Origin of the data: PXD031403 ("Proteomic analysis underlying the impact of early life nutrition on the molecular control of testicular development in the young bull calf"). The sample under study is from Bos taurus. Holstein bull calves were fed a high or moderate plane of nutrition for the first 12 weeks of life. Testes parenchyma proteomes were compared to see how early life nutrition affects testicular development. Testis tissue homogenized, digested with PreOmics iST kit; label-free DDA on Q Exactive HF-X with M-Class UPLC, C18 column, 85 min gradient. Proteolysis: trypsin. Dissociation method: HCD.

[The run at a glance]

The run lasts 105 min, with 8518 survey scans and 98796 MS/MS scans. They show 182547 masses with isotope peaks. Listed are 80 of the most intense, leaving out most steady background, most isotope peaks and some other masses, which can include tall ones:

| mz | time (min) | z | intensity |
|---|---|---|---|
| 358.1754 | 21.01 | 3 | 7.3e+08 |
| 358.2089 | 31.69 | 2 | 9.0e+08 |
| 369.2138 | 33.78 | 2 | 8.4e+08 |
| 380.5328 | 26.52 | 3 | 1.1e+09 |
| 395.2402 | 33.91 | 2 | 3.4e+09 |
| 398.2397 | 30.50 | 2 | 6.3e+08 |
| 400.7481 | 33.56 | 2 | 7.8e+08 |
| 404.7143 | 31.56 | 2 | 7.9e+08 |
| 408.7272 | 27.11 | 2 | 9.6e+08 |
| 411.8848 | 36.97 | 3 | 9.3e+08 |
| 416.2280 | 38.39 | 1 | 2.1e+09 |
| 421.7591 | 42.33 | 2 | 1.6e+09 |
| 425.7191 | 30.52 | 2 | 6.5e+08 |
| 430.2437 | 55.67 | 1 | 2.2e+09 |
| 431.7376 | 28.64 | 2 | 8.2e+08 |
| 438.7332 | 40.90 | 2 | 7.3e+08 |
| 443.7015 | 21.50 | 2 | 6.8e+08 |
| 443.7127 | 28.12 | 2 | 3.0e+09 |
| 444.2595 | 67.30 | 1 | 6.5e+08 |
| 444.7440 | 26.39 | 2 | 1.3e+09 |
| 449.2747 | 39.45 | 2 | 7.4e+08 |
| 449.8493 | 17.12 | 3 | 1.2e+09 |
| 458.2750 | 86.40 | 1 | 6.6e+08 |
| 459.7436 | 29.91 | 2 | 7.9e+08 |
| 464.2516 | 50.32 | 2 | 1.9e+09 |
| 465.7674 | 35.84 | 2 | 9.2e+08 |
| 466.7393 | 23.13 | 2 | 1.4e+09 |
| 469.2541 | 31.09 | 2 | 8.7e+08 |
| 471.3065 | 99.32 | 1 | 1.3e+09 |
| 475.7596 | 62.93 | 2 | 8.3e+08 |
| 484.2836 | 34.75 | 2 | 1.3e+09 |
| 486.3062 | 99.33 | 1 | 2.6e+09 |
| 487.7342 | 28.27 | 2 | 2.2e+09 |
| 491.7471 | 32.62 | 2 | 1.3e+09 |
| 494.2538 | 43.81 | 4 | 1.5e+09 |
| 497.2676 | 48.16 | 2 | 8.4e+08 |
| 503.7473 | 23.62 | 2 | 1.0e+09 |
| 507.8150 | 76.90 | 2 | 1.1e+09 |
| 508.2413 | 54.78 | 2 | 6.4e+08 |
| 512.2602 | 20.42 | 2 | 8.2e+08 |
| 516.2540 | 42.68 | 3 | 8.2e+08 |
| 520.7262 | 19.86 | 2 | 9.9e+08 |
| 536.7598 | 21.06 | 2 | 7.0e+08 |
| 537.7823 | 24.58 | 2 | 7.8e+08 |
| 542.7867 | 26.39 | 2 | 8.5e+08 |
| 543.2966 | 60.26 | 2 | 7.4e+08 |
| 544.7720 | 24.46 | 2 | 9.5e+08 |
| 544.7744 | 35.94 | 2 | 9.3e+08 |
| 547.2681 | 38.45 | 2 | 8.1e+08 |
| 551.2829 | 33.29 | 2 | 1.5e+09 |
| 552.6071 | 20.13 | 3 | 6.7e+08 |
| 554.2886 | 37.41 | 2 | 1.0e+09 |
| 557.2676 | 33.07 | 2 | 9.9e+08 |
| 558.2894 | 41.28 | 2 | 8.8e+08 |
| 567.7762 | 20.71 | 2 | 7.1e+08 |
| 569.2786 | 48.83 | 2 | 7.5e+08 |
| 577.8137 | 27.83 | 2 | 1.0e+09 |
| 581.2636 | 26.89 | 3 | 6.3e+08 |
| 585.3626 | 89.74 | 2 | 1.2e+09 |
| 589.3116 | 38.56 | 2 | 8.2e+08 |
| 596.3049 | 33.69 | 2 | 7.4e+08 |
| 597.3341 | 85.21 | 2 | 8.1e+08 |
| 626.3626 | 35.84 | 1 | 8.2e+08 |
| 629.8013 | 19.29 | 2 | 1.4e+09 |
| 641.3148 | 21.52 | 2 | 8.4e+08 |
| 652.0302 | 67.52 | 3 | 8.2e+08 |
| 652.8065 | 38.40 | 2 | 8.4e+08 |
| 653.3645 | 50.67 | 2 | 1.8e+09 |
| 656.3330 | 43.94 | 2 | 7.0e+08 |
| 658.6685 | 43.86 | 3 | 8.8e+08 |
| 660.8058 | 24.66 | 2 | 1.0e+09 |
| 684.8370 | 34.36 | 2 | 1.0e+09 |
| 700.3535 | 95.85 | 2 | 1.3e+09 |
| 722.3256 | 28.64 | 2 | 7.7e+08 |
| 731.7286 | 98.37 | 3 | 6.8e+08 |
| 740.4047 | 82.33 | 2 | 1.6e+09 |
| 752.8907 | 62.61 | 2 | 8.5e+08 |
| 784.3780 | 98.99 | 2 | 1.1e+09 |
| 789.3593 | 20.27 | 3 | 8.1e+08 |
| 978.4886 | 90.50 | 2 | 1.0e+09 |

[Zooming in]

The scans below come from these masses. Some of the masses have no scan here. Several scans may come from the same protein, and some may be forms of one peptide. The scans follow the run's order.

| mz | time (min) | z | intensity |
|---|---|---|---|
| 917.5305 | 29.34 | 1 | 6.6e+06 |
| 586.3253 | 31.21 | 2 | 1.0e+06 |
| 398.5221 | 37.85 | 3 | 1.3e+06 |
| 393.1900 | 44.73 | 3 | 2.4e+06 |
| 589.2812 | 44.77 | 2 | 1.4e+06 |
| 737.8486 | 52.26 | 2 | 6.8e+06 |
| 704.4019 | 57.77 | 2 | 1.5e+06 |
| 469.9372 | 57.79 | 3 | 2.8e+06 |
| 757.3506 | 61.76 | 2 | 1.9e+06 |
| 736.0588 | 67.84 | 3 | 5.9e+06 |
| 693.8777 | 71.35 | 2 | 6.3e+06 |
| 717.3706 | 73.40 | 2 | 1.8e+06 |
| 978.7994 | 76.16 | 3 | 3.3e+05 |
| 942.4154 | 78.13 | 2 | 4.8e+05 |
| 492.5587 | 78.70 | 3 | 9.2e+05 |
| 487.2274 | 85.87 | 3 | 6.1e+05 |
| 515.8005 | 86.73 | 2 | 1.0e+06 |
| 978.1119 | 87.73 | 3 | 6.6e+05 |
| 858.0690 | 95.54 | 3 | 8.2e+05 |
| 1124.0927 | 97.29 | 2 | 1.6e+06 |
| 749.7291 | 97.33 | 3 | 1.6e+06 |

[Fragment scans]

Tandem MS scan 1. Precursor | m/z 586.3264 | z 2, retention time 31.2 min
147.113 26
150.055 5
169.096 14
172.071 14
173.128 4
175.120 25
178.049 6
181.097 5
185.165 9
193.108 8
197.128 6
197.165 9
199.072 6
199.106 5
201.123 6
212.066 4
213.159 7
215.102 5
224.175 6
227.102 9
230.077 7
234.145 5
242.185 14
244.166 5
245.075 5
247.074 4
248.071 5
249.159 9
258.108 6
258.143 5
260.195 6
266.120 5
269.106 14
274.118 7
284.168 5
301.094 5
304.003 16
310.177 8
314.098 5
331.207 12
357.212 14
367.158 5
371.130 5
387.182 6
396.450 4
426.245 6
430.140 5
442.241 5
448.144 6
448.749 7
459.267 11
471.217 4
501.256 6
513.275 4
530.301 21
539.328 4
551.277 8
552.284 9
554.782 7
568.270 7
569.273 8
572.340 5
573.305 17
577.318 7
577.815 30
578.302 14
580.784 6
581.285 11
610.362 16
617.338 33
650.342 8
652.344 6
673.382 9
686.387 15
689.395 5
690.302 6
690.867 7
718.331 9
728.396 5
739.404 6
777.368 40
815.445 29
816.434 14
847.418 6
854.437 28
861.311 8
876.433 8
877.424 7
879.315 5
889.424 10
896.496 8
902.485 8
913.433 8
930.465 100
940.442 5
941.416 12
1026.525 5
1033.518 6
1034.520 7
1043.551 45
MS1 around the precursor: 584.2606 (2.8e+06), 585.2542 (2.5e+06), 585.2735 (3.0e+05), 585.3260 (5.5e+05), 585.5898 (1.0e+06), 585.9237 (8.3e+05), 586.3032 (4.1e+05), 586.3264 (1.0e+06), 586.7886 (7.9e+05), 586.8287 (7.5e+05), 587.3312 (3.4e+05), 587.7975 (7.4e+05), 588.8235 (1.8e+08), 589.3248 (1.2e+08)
Top hit: KIDEINNGLR
Confidence: secure, 99%
Not ruled out: none
Ion assignments: 175.120 y1 | 224.175 b2-H2O | 242.185 b2 | 357.212 b3 | 442.241 y4-NH3 | 459.267 y4 | 471.217 EINN internal | 513.275 y9-H2O++ | 573.305 y5 | 577.318 precursor-H2O++ | 577.815 precursor-NH3++ | 686.387 y6 | 815.445 y7 | 913.433 y8-NH3 | 930.465 y8 | 1026.525 y9-NH3 | 1043.551 y9

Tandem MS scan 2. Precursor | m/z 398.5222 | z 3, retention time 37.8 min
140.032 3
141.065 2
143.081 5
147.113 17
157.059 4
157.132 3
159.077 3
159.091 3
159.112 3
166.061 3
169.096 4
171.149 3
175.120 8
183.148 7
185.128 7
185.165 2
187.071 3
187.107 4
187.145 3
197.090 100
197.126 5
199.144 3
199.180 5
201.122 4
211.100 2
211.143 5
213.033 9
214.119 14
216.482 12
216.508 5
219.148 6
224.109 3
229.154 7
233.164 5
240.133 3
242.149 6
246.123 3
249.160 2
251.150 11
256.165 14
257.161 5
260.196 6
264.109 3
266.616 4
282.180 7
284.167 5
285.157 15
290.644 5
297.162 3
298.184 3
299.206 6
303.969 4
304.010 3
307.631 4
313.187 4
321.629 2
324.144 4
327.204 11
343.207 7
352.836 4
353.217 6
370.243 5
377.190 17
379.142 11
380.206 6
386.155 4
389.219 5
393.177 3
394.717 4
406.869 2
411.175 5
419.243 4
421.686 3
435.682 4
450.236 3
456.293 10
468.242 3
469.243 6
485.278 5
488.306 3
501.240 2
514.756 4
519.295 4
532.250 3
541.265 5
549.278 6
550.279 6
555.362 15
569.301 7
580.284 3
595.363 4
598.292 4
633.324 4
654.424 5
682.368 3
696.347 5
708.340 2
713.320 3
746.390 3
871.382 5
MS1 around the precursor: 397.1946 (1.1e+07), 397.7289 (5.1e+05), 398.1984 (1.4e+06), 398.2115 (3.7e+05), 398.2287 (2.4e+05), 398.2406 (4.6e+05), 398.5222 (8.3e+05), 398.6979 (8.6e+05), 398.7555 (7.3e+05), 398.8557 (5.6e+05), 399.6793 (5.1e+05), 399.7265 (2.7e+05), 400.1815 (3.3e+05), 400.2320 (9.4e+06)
Top hit: M[+15.9949]EEYHDLLK
Confidence: probable, 90%
Not ruled out: none
Ion assignments: 147.113 y1 | 187.145 y3++ | 260.196 y2 | 313.187 y5++ | 377.190 precursor-CH4SO+++ | 394.717 y6++ | 450.236 y7-H2O++ | 488.306 y4 | 514.756 y8-H2O++
Likely interfering peptide: AAVVLPAR [z=2] - 143.081 b2 | 175.120 y1 | 242.149 b3 | 343.207 y3 | 456.293 y4 | 555.362 y5 | 654.424 y6

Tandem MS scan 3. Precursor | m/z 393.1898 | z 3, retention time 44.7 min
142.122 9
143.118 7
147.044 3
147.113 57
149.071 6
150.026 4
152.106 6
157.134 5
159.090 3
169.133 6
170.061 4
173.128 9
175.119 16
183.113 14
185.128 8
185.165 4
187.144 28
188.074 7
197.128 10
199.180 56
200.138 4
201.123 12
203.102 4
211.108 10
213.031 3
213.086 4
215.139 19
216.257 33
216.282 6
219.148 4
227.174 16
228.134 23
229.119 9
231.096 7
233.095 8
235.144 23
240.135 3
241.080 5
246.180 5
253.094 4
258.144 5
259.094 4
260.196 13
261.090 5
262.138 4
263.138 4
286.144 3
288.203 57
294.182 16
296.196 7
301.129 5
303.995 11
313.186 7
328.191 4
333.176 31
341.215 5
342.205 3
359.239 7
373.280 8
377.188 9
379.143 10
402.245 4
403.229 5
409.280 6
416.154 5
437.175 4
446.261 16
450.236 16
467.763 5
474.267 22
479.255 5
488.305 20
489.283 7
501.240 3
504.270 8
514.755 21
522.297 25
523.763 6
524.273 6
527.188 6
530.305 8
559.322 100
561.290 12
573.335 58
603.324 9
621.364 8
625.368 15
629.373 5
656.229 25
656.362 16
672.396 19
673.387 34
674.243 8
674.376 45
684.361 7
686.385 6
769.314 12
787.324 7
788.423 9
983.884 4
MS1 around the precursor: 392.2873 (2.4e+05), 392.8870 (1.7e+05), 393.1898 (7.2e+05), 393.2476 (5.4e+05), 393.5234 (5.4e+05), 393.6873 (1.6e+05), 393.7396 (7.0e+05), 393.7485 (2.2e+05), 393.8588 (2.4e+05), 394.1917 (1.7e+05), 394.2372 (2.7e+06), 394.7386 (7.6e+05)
Against scan 2, the neutral mass is about 16.00 Da lighter. The peaks in common include that scan's y1, y2, y3++, y4 and y5++.
Top hit: MEEYHDLLK
Confidence: secure, 99%
Not ruled out: none
Ion assignments: 147.113 y1 | 187.144 y3++ | 233.095 a2 | 260.196 y2 | 261.090 b2 | 313.186 y5++ | 373.280 y3 | 450.236 y7-H2O++ | 488.305 y4 | 514.755 y8-H2O++ | 523.763 y8++ | 625.368 y5 | 788.423 y6

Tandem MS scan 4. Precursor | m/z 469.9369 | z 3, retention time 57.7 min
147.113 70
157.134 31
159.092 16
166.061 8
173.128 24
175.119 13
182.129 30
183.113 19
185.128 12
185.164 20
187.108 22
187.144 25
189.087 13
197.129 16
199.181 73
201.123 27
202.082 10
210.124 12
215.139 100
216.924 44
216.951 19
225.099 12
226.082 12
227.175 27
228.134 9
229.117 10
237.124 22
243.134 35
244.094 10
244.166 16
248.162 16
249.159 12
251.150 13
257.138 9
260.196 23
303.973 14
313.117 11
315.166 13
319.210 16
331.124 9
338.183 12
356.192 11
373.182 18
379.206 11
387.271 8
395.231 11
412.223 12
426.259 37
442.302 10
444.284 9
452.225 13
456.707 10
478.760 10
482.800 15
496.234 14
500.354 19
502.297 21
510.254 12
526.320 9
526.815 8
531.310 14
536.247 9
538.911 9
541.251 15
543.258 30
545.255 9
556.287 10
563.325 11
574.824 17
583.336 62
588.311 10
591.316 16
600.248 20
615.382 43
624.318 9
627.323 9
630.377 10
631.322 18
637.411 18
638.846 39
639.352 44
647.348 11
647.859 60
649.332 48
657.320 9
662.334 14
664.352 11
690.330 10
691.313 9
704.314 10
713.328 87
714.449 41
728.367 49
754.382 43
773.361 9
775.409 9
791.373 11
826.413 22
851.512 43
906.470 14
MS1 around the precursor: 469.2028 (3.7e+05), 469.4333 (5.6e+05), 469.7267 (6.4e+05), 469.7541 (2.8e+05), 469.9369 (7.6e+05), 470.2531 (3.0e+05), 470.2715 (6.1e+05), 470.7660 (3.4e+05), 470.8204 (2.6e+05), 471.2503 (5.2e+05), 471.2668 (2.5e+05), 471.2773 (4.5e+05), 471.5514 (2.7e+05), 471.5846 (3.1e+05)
Top hit: LENSLHVLNQIK
Confidence: secure, 99%
Not ruled out: none
Ion assignments: 147.113 y1 | 215.139 a2 | 243.134 b2 | 260.196 y2 | 315.166 NSL internal | 331.124 ENS internal | 338.183 SLH internal | 356.192 LNQ internal | 426.259 y7++ | 452.225 NSLH internal | 482.800 y8++ | 502.297 y4 | 526.320 y9++ | 574.824 y10-NH3++ | 583.336 y10++ | 615.382 y5 | 638.846 y11-H2O++ | 639.352 y11-NH3++ | 647.859 y11++ | 714.449 y6 | 775.409 b7-H2O | 851.512 y7

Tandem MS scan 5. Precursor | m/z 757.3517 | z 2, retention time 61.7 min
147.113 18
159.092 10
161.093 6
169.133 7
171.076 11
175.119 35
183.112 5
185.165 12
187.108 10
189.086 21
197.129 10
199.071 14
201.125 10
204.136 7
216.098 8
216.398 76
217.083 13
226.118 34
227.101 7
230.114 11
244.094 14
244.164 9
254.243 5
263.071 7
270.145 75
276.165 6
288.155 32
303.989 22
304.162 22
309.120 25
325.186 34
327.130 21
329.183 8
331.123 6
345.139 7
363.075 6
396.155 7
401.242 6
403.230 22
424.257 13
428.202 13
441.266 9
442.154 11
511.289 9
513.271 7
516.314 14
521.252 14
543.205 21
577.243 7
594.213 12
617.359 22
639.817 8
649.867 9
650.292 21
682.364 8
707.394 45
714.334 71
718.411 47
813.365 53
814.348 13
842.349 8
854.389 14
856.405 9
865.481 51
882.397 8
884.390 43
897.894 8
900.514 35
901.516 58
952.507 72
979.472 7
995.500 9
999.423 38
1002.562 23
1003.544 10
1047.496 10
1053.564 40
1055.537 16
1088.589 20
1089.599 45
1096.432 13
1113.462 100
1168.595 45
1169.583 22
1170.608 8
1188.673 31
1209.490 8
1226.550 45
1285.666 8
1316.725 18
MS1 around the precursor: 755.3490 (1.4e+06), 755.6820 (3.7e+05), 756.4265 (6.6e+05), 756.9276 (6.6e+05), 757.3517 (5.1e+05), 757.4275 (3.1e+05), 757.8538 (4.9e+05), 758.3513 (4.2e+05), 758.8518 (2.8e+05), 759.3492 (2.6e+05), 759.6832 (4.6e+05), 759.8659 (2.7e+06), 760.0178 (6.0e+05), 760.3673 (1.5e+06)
Top hit: TSVLNDAYENMTR
Confidence: secure, 99%
Not ruled out: none
Ion assignments: 161.093 a2 | 171.076 b2-H2O | 175.119 y1 | 189.086 b2 | 270.145 b3-H2O | 276.165 y2 | 288.155 b3 | 401.242 b4 | 521.252 y4 | 650.292 y5 | 813.365 y6 | 884.390 y7 | 999.423 y8 | 1096.432 y9-NH3 | 1113.462 y9 | 1226.550 y10
Likely interfering peptide: VPQVSTPTLVEVSR [z=2] - 197.129 b2 | 325.186 b3 | 424.257 b4 | 511.289 b5 | 900.514 y8 | 1088.589 y10

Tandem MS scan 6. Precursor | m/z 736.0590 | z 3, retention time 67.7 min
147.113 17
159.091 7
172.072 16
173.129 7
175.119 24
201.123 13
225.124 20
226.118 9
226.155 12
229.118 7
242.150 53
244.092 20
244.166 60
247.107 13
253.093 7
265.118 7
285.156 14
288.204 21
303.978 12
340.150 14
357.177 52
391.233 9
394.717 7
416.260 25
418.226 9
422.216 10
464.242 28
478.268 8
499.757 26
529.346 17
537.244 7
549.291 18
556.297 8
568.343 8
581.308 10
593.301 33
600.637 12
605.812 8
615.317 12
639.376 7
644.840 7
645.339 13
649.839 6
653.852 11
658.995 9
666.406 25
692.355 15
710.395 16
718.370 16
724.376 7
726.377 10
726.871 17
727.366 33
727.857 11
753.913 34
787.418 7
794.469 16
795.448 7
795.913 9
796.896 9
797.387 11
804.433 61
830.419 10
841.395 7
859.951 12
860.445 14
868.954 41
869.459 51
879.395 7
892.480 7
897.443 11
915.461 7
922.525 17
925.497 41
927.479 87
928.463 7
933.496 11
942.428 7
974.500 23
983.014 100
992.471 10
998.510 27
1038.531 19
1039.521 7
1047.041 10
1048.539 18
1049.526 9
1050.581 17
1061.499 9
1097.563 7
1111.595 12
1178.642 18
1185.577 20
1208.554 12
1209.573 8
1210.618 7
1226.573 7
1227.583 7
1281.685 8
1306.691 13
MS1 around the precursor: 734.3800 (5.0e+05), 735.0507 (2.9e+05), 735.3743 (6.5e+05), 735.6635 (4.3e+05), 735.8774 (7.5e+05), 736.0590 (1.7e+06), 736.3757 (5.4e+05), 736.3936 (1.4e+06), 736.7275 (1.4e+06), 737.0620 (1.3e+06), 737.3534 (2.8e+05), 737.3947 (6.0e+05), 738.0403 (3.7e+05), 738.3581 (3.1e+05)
Top hit: IQDLETSLQQQQQHLQLR
Confidence: secure, 99%
Not ruled out: none
Ion assignments: 173.129 SL-CO internal | 175.119 y1 | 201.123 SL internal | 225.124 b2-NH3 | 229.118 DL internal | 242.150 b2 | 244.092 QD internal | 288.204 y2 | 340.150 b3-NH3 | 357.177 b3 | 416.260 y3 | 529.346 y4 | 581.308 y9-NH3++ | 645.339 y10-NH3++ | 653.852 y10++ | 666.406 y5 | 710.395 y11++ | 753.913 y12++ | 794.469 y6 | 795.913 y13-NH3++ | 804.433 y13++ | 830.419 b14-H2O++ | 859.951 y14-H2O++ | 860.445 y14-NH3++ | 868.954 y14++ | 869.459 y14++ M+1 | 922.525 y7 | 925.497 y15++ | 974.500 y16-NH3++ | 983.014 y16++ | 1038.531 y17-NH3++ | 1047.041 y17++ | 1050.581 y8 | 1178.642 y9 | 1306.691 y10

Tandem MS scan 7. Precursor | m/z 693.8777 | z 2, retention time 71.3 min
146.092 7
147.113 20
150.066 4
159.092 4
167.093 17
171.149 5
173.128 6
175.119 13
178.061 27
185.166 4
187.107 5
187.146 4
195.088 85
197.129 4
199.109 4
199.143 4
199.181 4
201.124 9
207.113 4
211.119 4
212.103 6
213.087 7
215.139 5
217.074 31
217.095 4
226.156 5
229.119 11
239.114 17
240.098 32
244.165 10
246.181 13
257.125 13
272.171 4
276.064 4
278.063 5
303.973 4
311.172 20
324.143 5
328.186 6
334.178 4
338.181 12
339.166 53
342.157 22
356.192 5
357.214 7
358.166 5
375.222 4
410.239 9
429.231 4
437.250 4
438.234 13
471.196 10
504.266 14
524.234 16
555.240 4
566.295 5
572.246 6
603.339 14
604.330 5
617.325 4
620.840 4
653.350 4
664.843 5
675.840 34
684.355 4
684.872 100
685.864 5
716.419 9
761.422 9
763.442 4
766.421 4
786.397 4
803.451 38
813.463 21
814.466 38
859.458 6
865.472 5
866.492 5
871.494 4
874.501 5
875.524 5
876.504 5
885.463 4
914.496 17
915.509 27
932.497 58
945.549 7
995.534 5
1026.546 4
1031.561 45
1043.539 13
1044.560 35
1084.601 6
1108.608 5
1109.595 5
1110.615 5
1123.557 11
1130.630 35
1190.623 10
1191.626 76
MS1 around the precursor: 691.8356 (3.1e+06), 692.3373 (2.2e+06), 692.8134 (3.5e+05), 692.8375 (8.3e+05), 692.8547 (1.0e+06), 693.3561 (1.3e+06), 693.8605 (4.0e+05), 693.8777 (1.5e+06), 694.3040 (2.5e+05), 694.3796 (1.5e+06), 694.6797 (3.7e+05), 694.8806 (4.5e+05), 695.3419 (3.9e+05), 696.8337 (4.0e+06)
Top hit: QQVVESLVEEVK
Confidence: secure, 99%
Not ruled out: none
Ion assignments: 147.113 y1 | 171.149 VV-CO internal | 173.128 SL-CO internal | 199.143 VV internal | 201.124 SL internal | 229.119 VE internal | 239.114 b2-H2O | 240.098 b2-NH3 | 246.181 y2 | 257.125 b2 | 328.186 VVE internal | 338.181 b3-H2O | 339.166 b3-NH3 | 356.192 b3 | 357.214 y3-H2O | 375.222 y3 | 429.231 VESL internal | 437.250 b4-H2O | 438.234 b4-NH3 | 504.266 y4 | 566.295 b5-H2O | 603.339 y5 | 620.840 y11-H2O++ | 684.872 precursor-H2O++ | 716.419 y6 | 803.451 y7 | 865.472 b8-H2O | 932.497 y8 | 1031.561 y9 | 1123.557 b10-H2O | 1130.630 y10
Likely interfering peptide: GHFETPIWIER [z=2] - 175.119 y1 | 195.088 b2 | 342.157 b3 | 471.196 b4 | 572.246 b5 | 813.463 y6 | 1190.623 y9

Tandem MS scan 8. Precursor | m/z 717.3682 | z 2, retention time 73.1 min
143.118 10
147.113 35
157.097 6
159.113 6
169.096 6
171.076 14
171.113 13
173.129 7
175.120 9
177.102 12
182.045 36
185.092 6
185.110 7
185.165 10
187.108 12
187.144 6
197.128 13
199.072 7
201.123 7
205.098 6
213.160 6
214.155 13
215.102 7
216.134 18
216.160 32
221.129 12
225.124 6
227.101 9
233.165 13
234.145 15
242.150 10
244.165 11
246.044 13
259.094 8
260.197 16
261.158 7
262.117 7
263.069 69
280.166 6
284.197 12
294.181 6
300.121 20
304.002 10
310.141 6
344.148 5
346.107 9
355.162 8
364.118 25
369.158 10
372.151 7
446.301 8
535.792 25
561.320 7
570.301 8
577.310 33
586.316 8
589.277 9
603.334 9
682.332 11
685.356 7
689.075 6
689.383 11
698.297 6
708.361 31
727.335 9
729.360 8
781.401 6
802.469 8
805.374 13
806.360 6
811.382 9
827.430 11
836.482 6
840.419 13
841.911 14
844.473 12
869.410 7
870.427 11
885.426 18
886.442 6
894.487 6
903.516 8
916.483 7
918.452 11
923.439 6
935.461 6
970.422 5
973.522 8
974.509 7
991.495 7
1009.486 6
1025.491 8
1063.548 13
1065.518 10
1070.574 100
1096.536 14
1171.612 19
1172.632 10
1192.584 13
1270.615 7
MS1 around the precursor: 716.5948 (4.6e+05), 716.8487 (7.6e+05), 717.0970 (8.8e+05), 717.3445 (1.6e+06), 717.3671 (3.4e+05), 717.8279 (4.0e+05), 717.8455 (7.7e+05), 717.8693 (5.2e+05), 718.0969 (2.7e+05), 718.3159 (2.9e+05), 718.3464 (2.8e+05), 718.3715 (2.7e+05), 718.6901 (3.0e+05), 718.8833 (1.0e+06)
Top hit: QLEC[+57.0215]TLQDLVSK
Confidence: secure, 99%
Not ruled out: none
Ion assignments: 147.113 y1 | 214.155 a2 | 216.134 y2-H2O | 225.124 b2-NH3 | 234.145 y2 | 242.150 b2 | 446.301 y4 | 561.320 y5 | 689.383 y6 | 708.361 precursor-H2O++ | 802.469 y7 | 903.516 y8 | 970.422 b8-H2O | 1063.548 y9 | 1192.584 y10
Likely interfering peptide: DM[+15.9949]TPEQLDDILK [z=2] - 260.197 y2 | 263.069 b2 | 364.118 b3 | 603.334 y5 | 844.473 y7 | 973.522 y8 | 1070.574 y9

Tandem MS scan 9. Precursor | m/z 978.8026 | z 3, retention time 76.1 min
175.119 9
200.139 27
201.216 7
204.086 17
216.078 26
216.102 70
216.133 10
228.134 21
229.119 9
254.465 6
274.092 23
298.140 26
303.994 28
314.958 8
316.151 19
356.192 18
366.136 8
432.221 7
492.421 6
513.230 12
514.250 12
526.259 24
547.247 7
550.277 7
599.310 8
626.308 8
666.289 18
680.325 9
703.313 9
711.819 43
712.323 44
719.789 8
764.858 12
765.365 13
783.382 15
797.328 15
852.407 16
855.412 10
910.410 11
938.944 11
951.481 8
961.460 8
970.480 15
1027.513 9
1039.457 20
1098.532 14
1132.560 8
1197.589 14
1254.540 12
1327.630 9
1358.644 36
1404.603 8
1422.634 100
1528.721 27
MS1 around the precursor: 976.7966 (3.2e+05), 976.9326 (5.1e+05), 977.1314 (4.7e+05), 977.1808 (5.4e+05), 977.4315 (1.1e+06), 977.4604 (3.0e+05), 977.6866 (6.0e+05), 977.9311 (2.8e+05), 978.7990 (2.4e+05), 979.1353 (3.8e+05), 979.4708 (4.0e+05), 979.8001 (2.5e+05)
Top hit: NIQSTPESLGAVESVPASQEIMSM[+15.9949]QER
Confidence: probable, 95%
Not ruled out: none
Ion assignments: 175.119 y1 | 200.139 a2 | 228.134 b2 | 229.119 VE internal | 298.140 VES-H2O internal | 316.151 VES internal | 356.192 b3 | 432.221 y3 | 513.230 PASQE internal | 526.259 b5-H2O | 666.289 y5 | 703.313 y12-NH3++ | 711.819 y12++ | 712.323 y12++ M+1 | 797.328 y6 | 910.410 y7 | 970.480 b9 | 1027.513 b10 | 1039.457 y8 | 1098.532 b11 | 1197.589 b12 | 1254.540 y10 | 1358.644 y12-CH4SO | 1404.603 y12-H2O | 1422.634 y12

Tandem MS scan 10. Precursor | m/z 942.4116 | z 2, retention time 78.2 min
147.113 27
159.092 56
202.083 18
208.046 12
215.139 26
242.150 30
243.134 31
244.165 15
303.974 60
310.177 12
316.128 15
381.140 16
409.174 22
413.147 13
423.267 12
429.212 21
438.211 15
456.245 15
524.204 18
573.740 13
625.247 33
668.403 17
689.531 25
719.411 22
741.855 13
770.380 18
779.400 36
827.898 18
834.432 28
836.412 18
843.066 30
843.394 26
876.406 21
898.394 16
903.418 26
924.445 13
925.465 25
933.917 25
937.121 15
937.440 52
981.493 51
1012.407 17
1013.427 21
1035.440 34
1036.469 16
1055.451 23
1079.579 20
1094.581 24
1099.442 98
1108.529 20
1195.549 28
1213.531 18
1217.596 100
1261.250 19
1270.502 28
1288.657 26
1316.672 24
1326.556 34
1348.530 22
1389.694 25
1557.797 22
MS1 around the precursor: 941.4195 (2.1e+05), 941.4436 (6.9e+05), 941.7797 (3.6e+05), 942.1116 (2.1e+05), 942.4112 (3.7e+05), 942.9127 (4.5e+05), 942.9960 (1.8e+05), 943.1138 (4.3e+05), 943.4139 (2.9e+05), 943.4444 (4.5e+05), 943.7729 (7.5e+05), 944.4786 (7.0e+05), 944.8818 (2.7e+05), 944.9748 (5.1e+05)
Top hit: IEWENLSNC[+57.0215]LTDM[+15.9949]DK
Confidence: secure, 99%
Not ruled out: none
Ion assignments: 147.113 y1 | 159.092 immonium W | 215.139 a2 | 243.134 b2 | 409.174 y3 | 429.212 b3 | 524.204 y4 | 625.247 y5 | 1012.407 y8 | 1035.440 y9-CH4SO | 1099.442 y9 | 1326.556 y11

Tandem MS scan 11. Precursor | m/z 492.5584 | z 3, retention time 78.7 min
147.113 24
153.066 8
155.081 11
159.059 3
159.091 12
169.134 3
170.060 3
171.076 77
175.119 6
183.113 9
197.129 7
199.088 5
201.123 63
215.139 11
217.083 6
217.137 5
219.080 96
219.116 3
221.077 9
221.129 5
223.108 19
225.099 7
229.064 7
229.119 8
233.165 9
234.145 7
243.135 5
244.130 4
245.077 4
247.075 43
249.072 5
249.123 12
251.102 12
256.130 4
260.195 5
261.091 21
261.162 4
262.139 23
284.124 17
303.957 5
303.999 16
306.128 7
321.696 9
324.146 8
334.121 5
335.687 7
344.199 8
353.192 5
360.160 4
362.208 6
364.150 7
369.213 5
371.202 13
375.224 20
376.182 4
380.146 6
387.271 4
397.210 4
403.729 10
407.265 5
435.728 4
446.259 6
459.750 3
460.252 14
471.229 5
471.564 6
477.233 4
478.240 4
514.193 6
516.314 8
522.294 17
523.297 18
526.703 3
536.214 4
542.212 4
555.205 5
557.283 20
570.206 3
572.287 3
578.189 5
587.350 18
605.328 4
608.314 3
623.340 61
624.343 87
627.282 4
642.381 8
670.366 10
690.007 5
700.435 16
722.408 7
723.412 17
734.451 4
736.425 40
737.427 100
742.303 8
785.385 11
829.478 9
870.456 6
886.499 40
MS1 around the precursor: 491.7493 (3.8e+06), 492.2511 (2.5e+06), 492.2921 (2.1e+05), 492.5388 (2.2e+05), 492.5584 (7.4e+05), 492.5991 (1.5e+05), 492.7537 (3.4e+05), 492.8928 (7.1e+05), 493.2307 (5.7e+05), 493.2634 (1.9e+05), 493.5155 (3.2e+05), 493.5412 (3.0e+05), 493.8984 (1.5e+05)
Top hit: M[+15.9949]WDELDLWHSK
Confidence: probable, 90%
Not ruled out: none
Ion assignments: 147.113 y1 | 159.091 immonium W | 234.145 y2 | 306.128 a2 | 334.121 b2 | 335.687 y5++ | 353.192 y3-H2O | 371.202 y3 | 471.229 precursor-CH4SO+++ | 471.564 precursor-CH4SO+++ M+1 | 514.193 b4-CH4SO | 557.283 y4 | 578.189 b4 | 670.366 y5 | 742.303 b6-CH4SO | 785.385 y6

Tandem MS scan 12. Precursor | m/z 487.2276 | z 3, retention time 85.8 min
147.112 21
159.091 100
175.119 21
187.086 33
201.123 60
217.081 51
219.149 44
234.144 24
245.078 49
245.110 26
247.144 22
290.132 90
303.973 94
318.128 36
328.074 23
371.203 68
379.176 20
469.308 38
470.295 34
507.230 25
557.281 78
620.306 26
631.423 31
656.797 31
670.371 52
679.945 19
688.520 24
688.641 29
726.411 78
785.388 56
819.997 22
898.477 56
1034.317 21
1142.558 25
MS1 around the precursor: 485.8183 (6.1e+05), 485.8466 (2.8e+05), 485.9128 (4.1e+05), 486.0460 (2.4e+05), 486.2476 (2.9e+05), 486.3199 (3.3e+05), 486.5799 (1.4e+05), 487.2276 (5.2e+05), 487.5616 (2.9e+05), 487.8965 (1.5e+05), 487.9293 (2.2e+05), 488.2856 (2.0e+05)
Compared with scan 11, this peptide measures about 15.99 Da lighter. The peaks in common include scan 11's y1, y2, y3, y4, y5 and y6. Moved by the same mass: scan 11's b2 to 318.128.
Top hit: MWDELDLWHSK
Confidence: secure, 99%
Not ruled out: none
Ion assignments: 147.112 y1 | 159.091 immonium W | 217.081 DE-CO internal | 234.144 y2 | 245.078 DE internal | 290.132 a2 | 318.128 b2 | 371.203 y3 | 557.281 y4 | 670.371 y5 | 785.388 y6 | 898.477 y7 | 1142.558 y9

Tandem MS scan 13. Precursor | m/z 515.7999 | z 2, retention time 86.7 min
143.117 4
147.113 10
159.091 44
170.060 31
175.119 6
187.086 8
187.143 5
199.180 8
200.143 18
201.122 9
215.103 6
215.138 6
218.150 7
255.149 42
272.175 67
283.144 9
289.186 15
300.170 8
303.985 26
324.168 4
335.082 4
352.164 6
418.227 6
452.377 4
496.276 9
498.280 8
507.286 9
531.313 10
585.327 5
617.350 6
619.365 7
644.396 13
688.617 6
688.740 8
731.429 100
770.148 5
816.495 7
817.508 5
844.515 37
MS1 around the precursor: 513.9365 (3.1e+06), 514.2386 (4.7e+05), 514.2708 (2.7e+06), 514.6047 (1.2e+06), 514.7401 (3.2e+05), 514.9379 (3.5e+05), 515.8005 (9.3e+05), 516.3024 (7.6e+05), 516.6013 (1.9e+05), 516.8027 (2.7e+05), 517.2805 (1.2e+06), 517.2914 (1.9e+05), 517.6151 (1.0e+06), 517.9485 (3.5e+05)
Top hit: WLSLLEAAK
Confidence: secure, 99%
Not ruled out: none
Ion assignments: 147.113 y1 | 159.091 immonium W | 201.122 y2-NH3 | 218.150 y2 | 272.175 a2 | 289.186 y3 | 300.170 b2 | 418.227 y4 | 507.286 precursor-NH3++ | 531.313 y5 | 644.396 y6 | 731.429 y7 | 844.515 y8

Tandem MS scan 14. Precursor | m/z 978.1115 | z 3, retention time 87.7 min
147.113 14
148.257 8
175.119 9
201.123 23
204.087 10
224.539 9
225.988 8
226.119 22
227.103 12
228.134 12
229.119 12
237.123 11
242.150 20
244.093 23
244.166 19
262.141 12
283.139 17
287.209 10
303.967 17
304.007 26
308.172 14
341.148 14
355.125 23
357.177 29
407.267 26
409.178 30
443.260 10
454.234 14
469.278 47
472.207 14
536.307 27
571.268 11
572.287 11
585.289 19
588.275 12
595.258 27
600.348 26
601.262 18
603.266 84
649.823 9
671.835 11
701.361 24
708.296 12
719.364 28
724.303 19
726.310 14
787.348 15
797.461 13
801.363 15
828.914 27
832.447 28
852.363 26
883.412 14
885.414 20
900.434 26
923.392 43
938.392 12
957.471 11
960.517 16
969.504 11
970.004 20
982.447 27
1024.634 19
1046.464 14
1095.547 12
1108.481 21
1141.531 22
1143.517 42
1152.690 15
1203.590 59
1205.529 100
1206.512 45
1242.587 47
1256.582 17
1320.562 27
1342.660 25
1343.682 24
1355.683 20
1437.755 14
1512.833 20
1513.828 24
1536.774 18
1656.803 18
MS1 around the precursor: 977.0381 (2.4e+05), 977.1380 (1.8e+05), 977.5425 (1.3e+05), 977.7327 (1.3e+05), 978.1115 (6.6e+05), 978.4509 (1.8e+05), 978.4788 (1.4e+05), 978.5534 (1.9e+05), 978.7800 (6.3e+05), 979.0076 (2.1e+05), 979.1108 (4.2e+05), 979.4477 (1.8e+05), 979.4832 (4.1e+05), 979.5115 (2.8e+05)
Top hit: LNELDSEVQDIVEQDPGQAQEWM[+15.9949]DK
Confidence: secure, 99%
Not ruled out: none
Ion assignments: 147.113 y1 | 228.134 b2 | 262.141 y2 | 283.139 PGQ internal | 341.148 QDP internal | 357.177 b3 | 409.178 y3 | 472.207 NELD internal | 571.268 y10-CH4SO++ | 585.289 b5 | 595.258 y4 | 603.266 y10++ | 724.303 y5 | 801.363 b7 | 852.363 y6 | 883.412 b8-NH3 | 900.434 b8 | 923.392 y7 | 1108.481 y9 | 1141.531 y10-CH4SO | 1143.517 b10 | 1205.529 y10 | 1256.582 b11 | 1320.562 y11 | 1355.683 b12

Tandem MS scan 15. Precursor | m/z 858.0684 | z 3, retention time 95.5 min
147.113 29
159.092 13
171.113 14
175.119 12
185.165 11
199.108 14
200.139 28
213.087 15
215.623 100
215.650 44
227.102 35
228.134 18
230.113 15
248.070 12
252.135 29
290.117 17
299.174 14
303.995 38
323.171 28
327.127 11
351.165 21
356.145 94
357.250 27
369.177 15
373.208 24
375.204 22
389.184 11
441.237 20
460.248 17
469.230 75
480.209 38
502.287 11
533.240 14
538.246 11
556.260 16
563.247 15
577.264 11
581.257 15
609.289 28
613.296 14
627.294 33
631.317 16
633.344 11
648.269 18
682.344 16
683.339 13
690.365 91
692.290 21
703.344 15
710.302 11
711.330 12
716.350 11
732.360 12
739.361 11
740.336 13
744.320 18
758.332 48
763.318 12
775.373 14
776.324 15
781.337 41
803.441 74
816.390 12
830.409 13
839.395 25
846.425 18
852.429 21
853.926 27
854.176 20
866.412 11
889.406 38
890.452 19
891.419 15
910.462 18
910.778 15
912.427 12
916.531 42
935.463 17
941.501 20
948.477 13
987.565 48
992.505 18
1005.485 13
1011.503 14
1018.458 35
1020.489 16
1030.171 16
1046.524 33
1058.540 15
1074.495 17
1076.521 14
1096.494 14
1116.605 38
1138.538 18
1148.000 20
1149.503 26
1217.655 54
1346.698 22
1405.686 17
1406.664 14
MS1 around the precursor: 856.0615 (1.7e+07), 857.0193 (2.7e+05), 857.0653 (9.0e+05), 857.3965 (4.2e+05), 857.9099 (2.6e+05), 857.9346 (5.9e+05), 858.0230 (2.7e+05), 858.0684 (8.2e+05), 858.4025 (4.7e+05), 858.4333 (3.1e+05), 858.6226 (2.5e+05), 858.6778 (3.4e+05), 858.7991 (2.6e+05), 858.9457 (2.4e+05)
Top hit: NLFQQTTISFQNMELQDC[+57.0215]PEK via the M+1 peak
Confidence: probable, 90%
Not ruled out: none
Ion assignments: 147.113 y1 | 200.139 a2 | 228.134 b2 | 373.208 y3 | 375.204 b3 | 533.240 y4 | 631.317 b5 | 648.269 y5 | 732.360 b6 | 776.324 y6 | 816.390 b7-NH3 | 889.406 y7 | 1018.458 y8 | 1149.503 y9 | 1405.686 b12-NH3

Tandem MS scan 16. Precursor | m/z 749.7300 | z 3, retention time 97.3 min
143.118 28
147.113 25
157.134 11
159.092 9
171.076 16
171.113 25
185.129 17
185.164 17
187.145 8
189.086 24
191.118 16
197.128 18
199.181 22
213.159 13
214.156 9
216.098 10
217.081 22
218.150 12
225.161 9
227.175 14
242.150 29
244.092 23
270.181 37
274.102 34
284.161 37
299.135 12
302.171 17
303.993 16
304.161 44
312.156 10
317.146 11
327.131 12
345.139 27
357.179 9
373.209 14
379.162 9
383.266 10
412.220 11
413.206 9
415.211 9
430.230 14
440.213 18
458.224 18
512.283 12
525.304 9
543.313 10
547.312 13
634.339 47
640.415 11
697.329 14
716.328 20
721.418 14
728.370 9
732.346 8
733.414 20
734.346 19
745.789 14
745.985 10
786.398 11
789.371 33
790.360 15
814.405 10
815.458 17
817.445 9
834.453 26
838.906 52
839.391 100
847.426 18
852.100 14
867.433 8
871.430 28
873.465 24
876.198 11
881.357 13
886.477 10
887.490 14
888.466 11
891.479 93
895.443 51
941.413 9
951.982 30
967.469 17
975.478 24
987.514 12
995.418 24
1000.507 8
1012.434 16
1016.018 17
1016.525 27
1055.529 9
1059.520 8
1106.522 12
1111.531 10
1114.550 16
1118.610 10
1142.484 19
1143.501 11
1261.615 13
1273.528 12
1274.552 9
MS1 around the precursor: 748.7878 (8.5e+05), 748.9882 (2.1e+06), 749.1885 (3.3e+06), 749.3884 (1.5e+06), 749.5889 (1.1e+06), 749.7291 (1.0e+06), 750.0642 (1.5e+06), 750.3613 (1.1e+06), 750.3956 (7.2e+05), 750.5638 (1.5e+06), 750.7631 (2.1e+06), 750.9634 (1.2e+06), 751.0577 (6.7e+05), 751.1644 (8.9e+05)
Top hit: STIAGIQDLTENLGTVSSLEAK
Confidence: secure, 99%
Not ruled out: none
Ion assignments: 147.113 y1 | 171.076 b2-H2O | 189.086 b2 | 218.150 y2 | 242.150 IAG internal | 284.161 b3-H2O | 302.171 b3 | 357.179 IQD internal | 373.209 b4 | 412.220 b5-H2O | 430.230 b5 | 525.304 b6-H2O | 543.313 b6 | 547.312 y5 | 634.339 y6 | 733.414 y7 | 786.398 b8 | 834.453 y8 | 873.465 y9-H2O | 891.479 y9 | 1118.610 y11
Likely interfering peptide: TDGALLVNAMFFKPHWDER [z=3] - 217.081 b2 | 274.102 b3 | 304.161 y2 | 345.139 b4 | 458.224 b5 | 967.469 y7 | 1114.550 y8 | 1261.615 y9

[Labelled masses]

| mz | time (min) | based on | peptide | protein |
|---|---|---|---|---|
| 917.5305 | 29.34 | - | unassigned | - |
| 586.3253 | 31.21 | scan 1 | KIDEINNGLR | SYNE2 |
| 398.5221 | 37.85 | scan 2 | M[+15.9949]EEYHDLLK | SYNE2 |
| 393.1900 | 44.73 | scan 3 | MEEYHDLLK | SYNE2 |
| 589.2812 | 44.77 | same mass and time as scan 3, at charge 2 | MEEYHDLLK | SYNE2 |
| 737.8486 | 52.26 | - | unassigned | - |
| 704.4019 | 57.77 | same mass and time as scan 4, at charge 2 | LENSLHVLNQIK | SYNE2 |
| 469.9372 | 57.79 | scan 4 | LENSLHVLNQIK | SYNE2 |
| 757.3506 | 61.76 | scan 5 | TSVLNDAYENMTR | SYNE2 |
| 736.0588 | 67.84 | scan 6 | IQDLETSLQQQQQHLQLR | SYNE2 |
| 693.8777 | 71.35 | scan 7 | QQVVESLVEEVK | SYNE2 |
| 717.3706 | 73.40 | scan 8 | QLEC[+57.0215]TLQDLVSK | SYNE2 |
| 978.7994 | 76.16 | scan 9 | NIQSTPESLGAVESVPASQEIMSM[+15.9949]QER | SYNE2 |
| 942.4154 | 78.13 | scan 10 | IEWENLSNC[+57.0215]LTDM[+15.9949]DK | SYNE2 |
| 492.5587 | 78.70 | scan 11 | M[+15.9949]WDELDLWHSK | SYNE2 |
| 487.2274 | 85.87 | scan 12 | MWDELDLWHSK | SYNE2 |
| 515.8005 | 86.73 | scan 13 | WLSLLEAAK | SYNE2 |
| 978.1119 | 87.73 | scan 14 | LNELDSEVQDIVEQDPGQAQEWM[+15.9949]DK | SYNE2 |
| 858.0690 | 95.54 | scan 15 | NLFQQTTISFQNMELQDC[+57.0215]PEK via the M+1 peak | SYNE2 |
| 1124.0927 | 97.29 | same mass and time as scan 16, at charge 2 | STIAGIQDLTENLGTVSSLEAK | SYNE2 |
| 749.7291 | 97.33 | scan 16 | STIAGIQDLTENLGTVSSLEAK | SYNE2 |

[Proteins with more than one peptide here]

- Scans 1, 2, 3, 4, 5, 6, 7, 8, 9, 10, 11, 12, 13, 14, 15 and 16: 14 peptides of Nesprin-2 (SYNE2, F1MF78). These scans cover residues 2585-2599, 2641-2658, 2785-2796, 3165-3176, 3255-3267, 3312-3333, 3335-3346, 3457-3465, 3544-3570, 3604-3624, 3698-3707, 3730-3765 and 3794-3802 of its 6920 residues.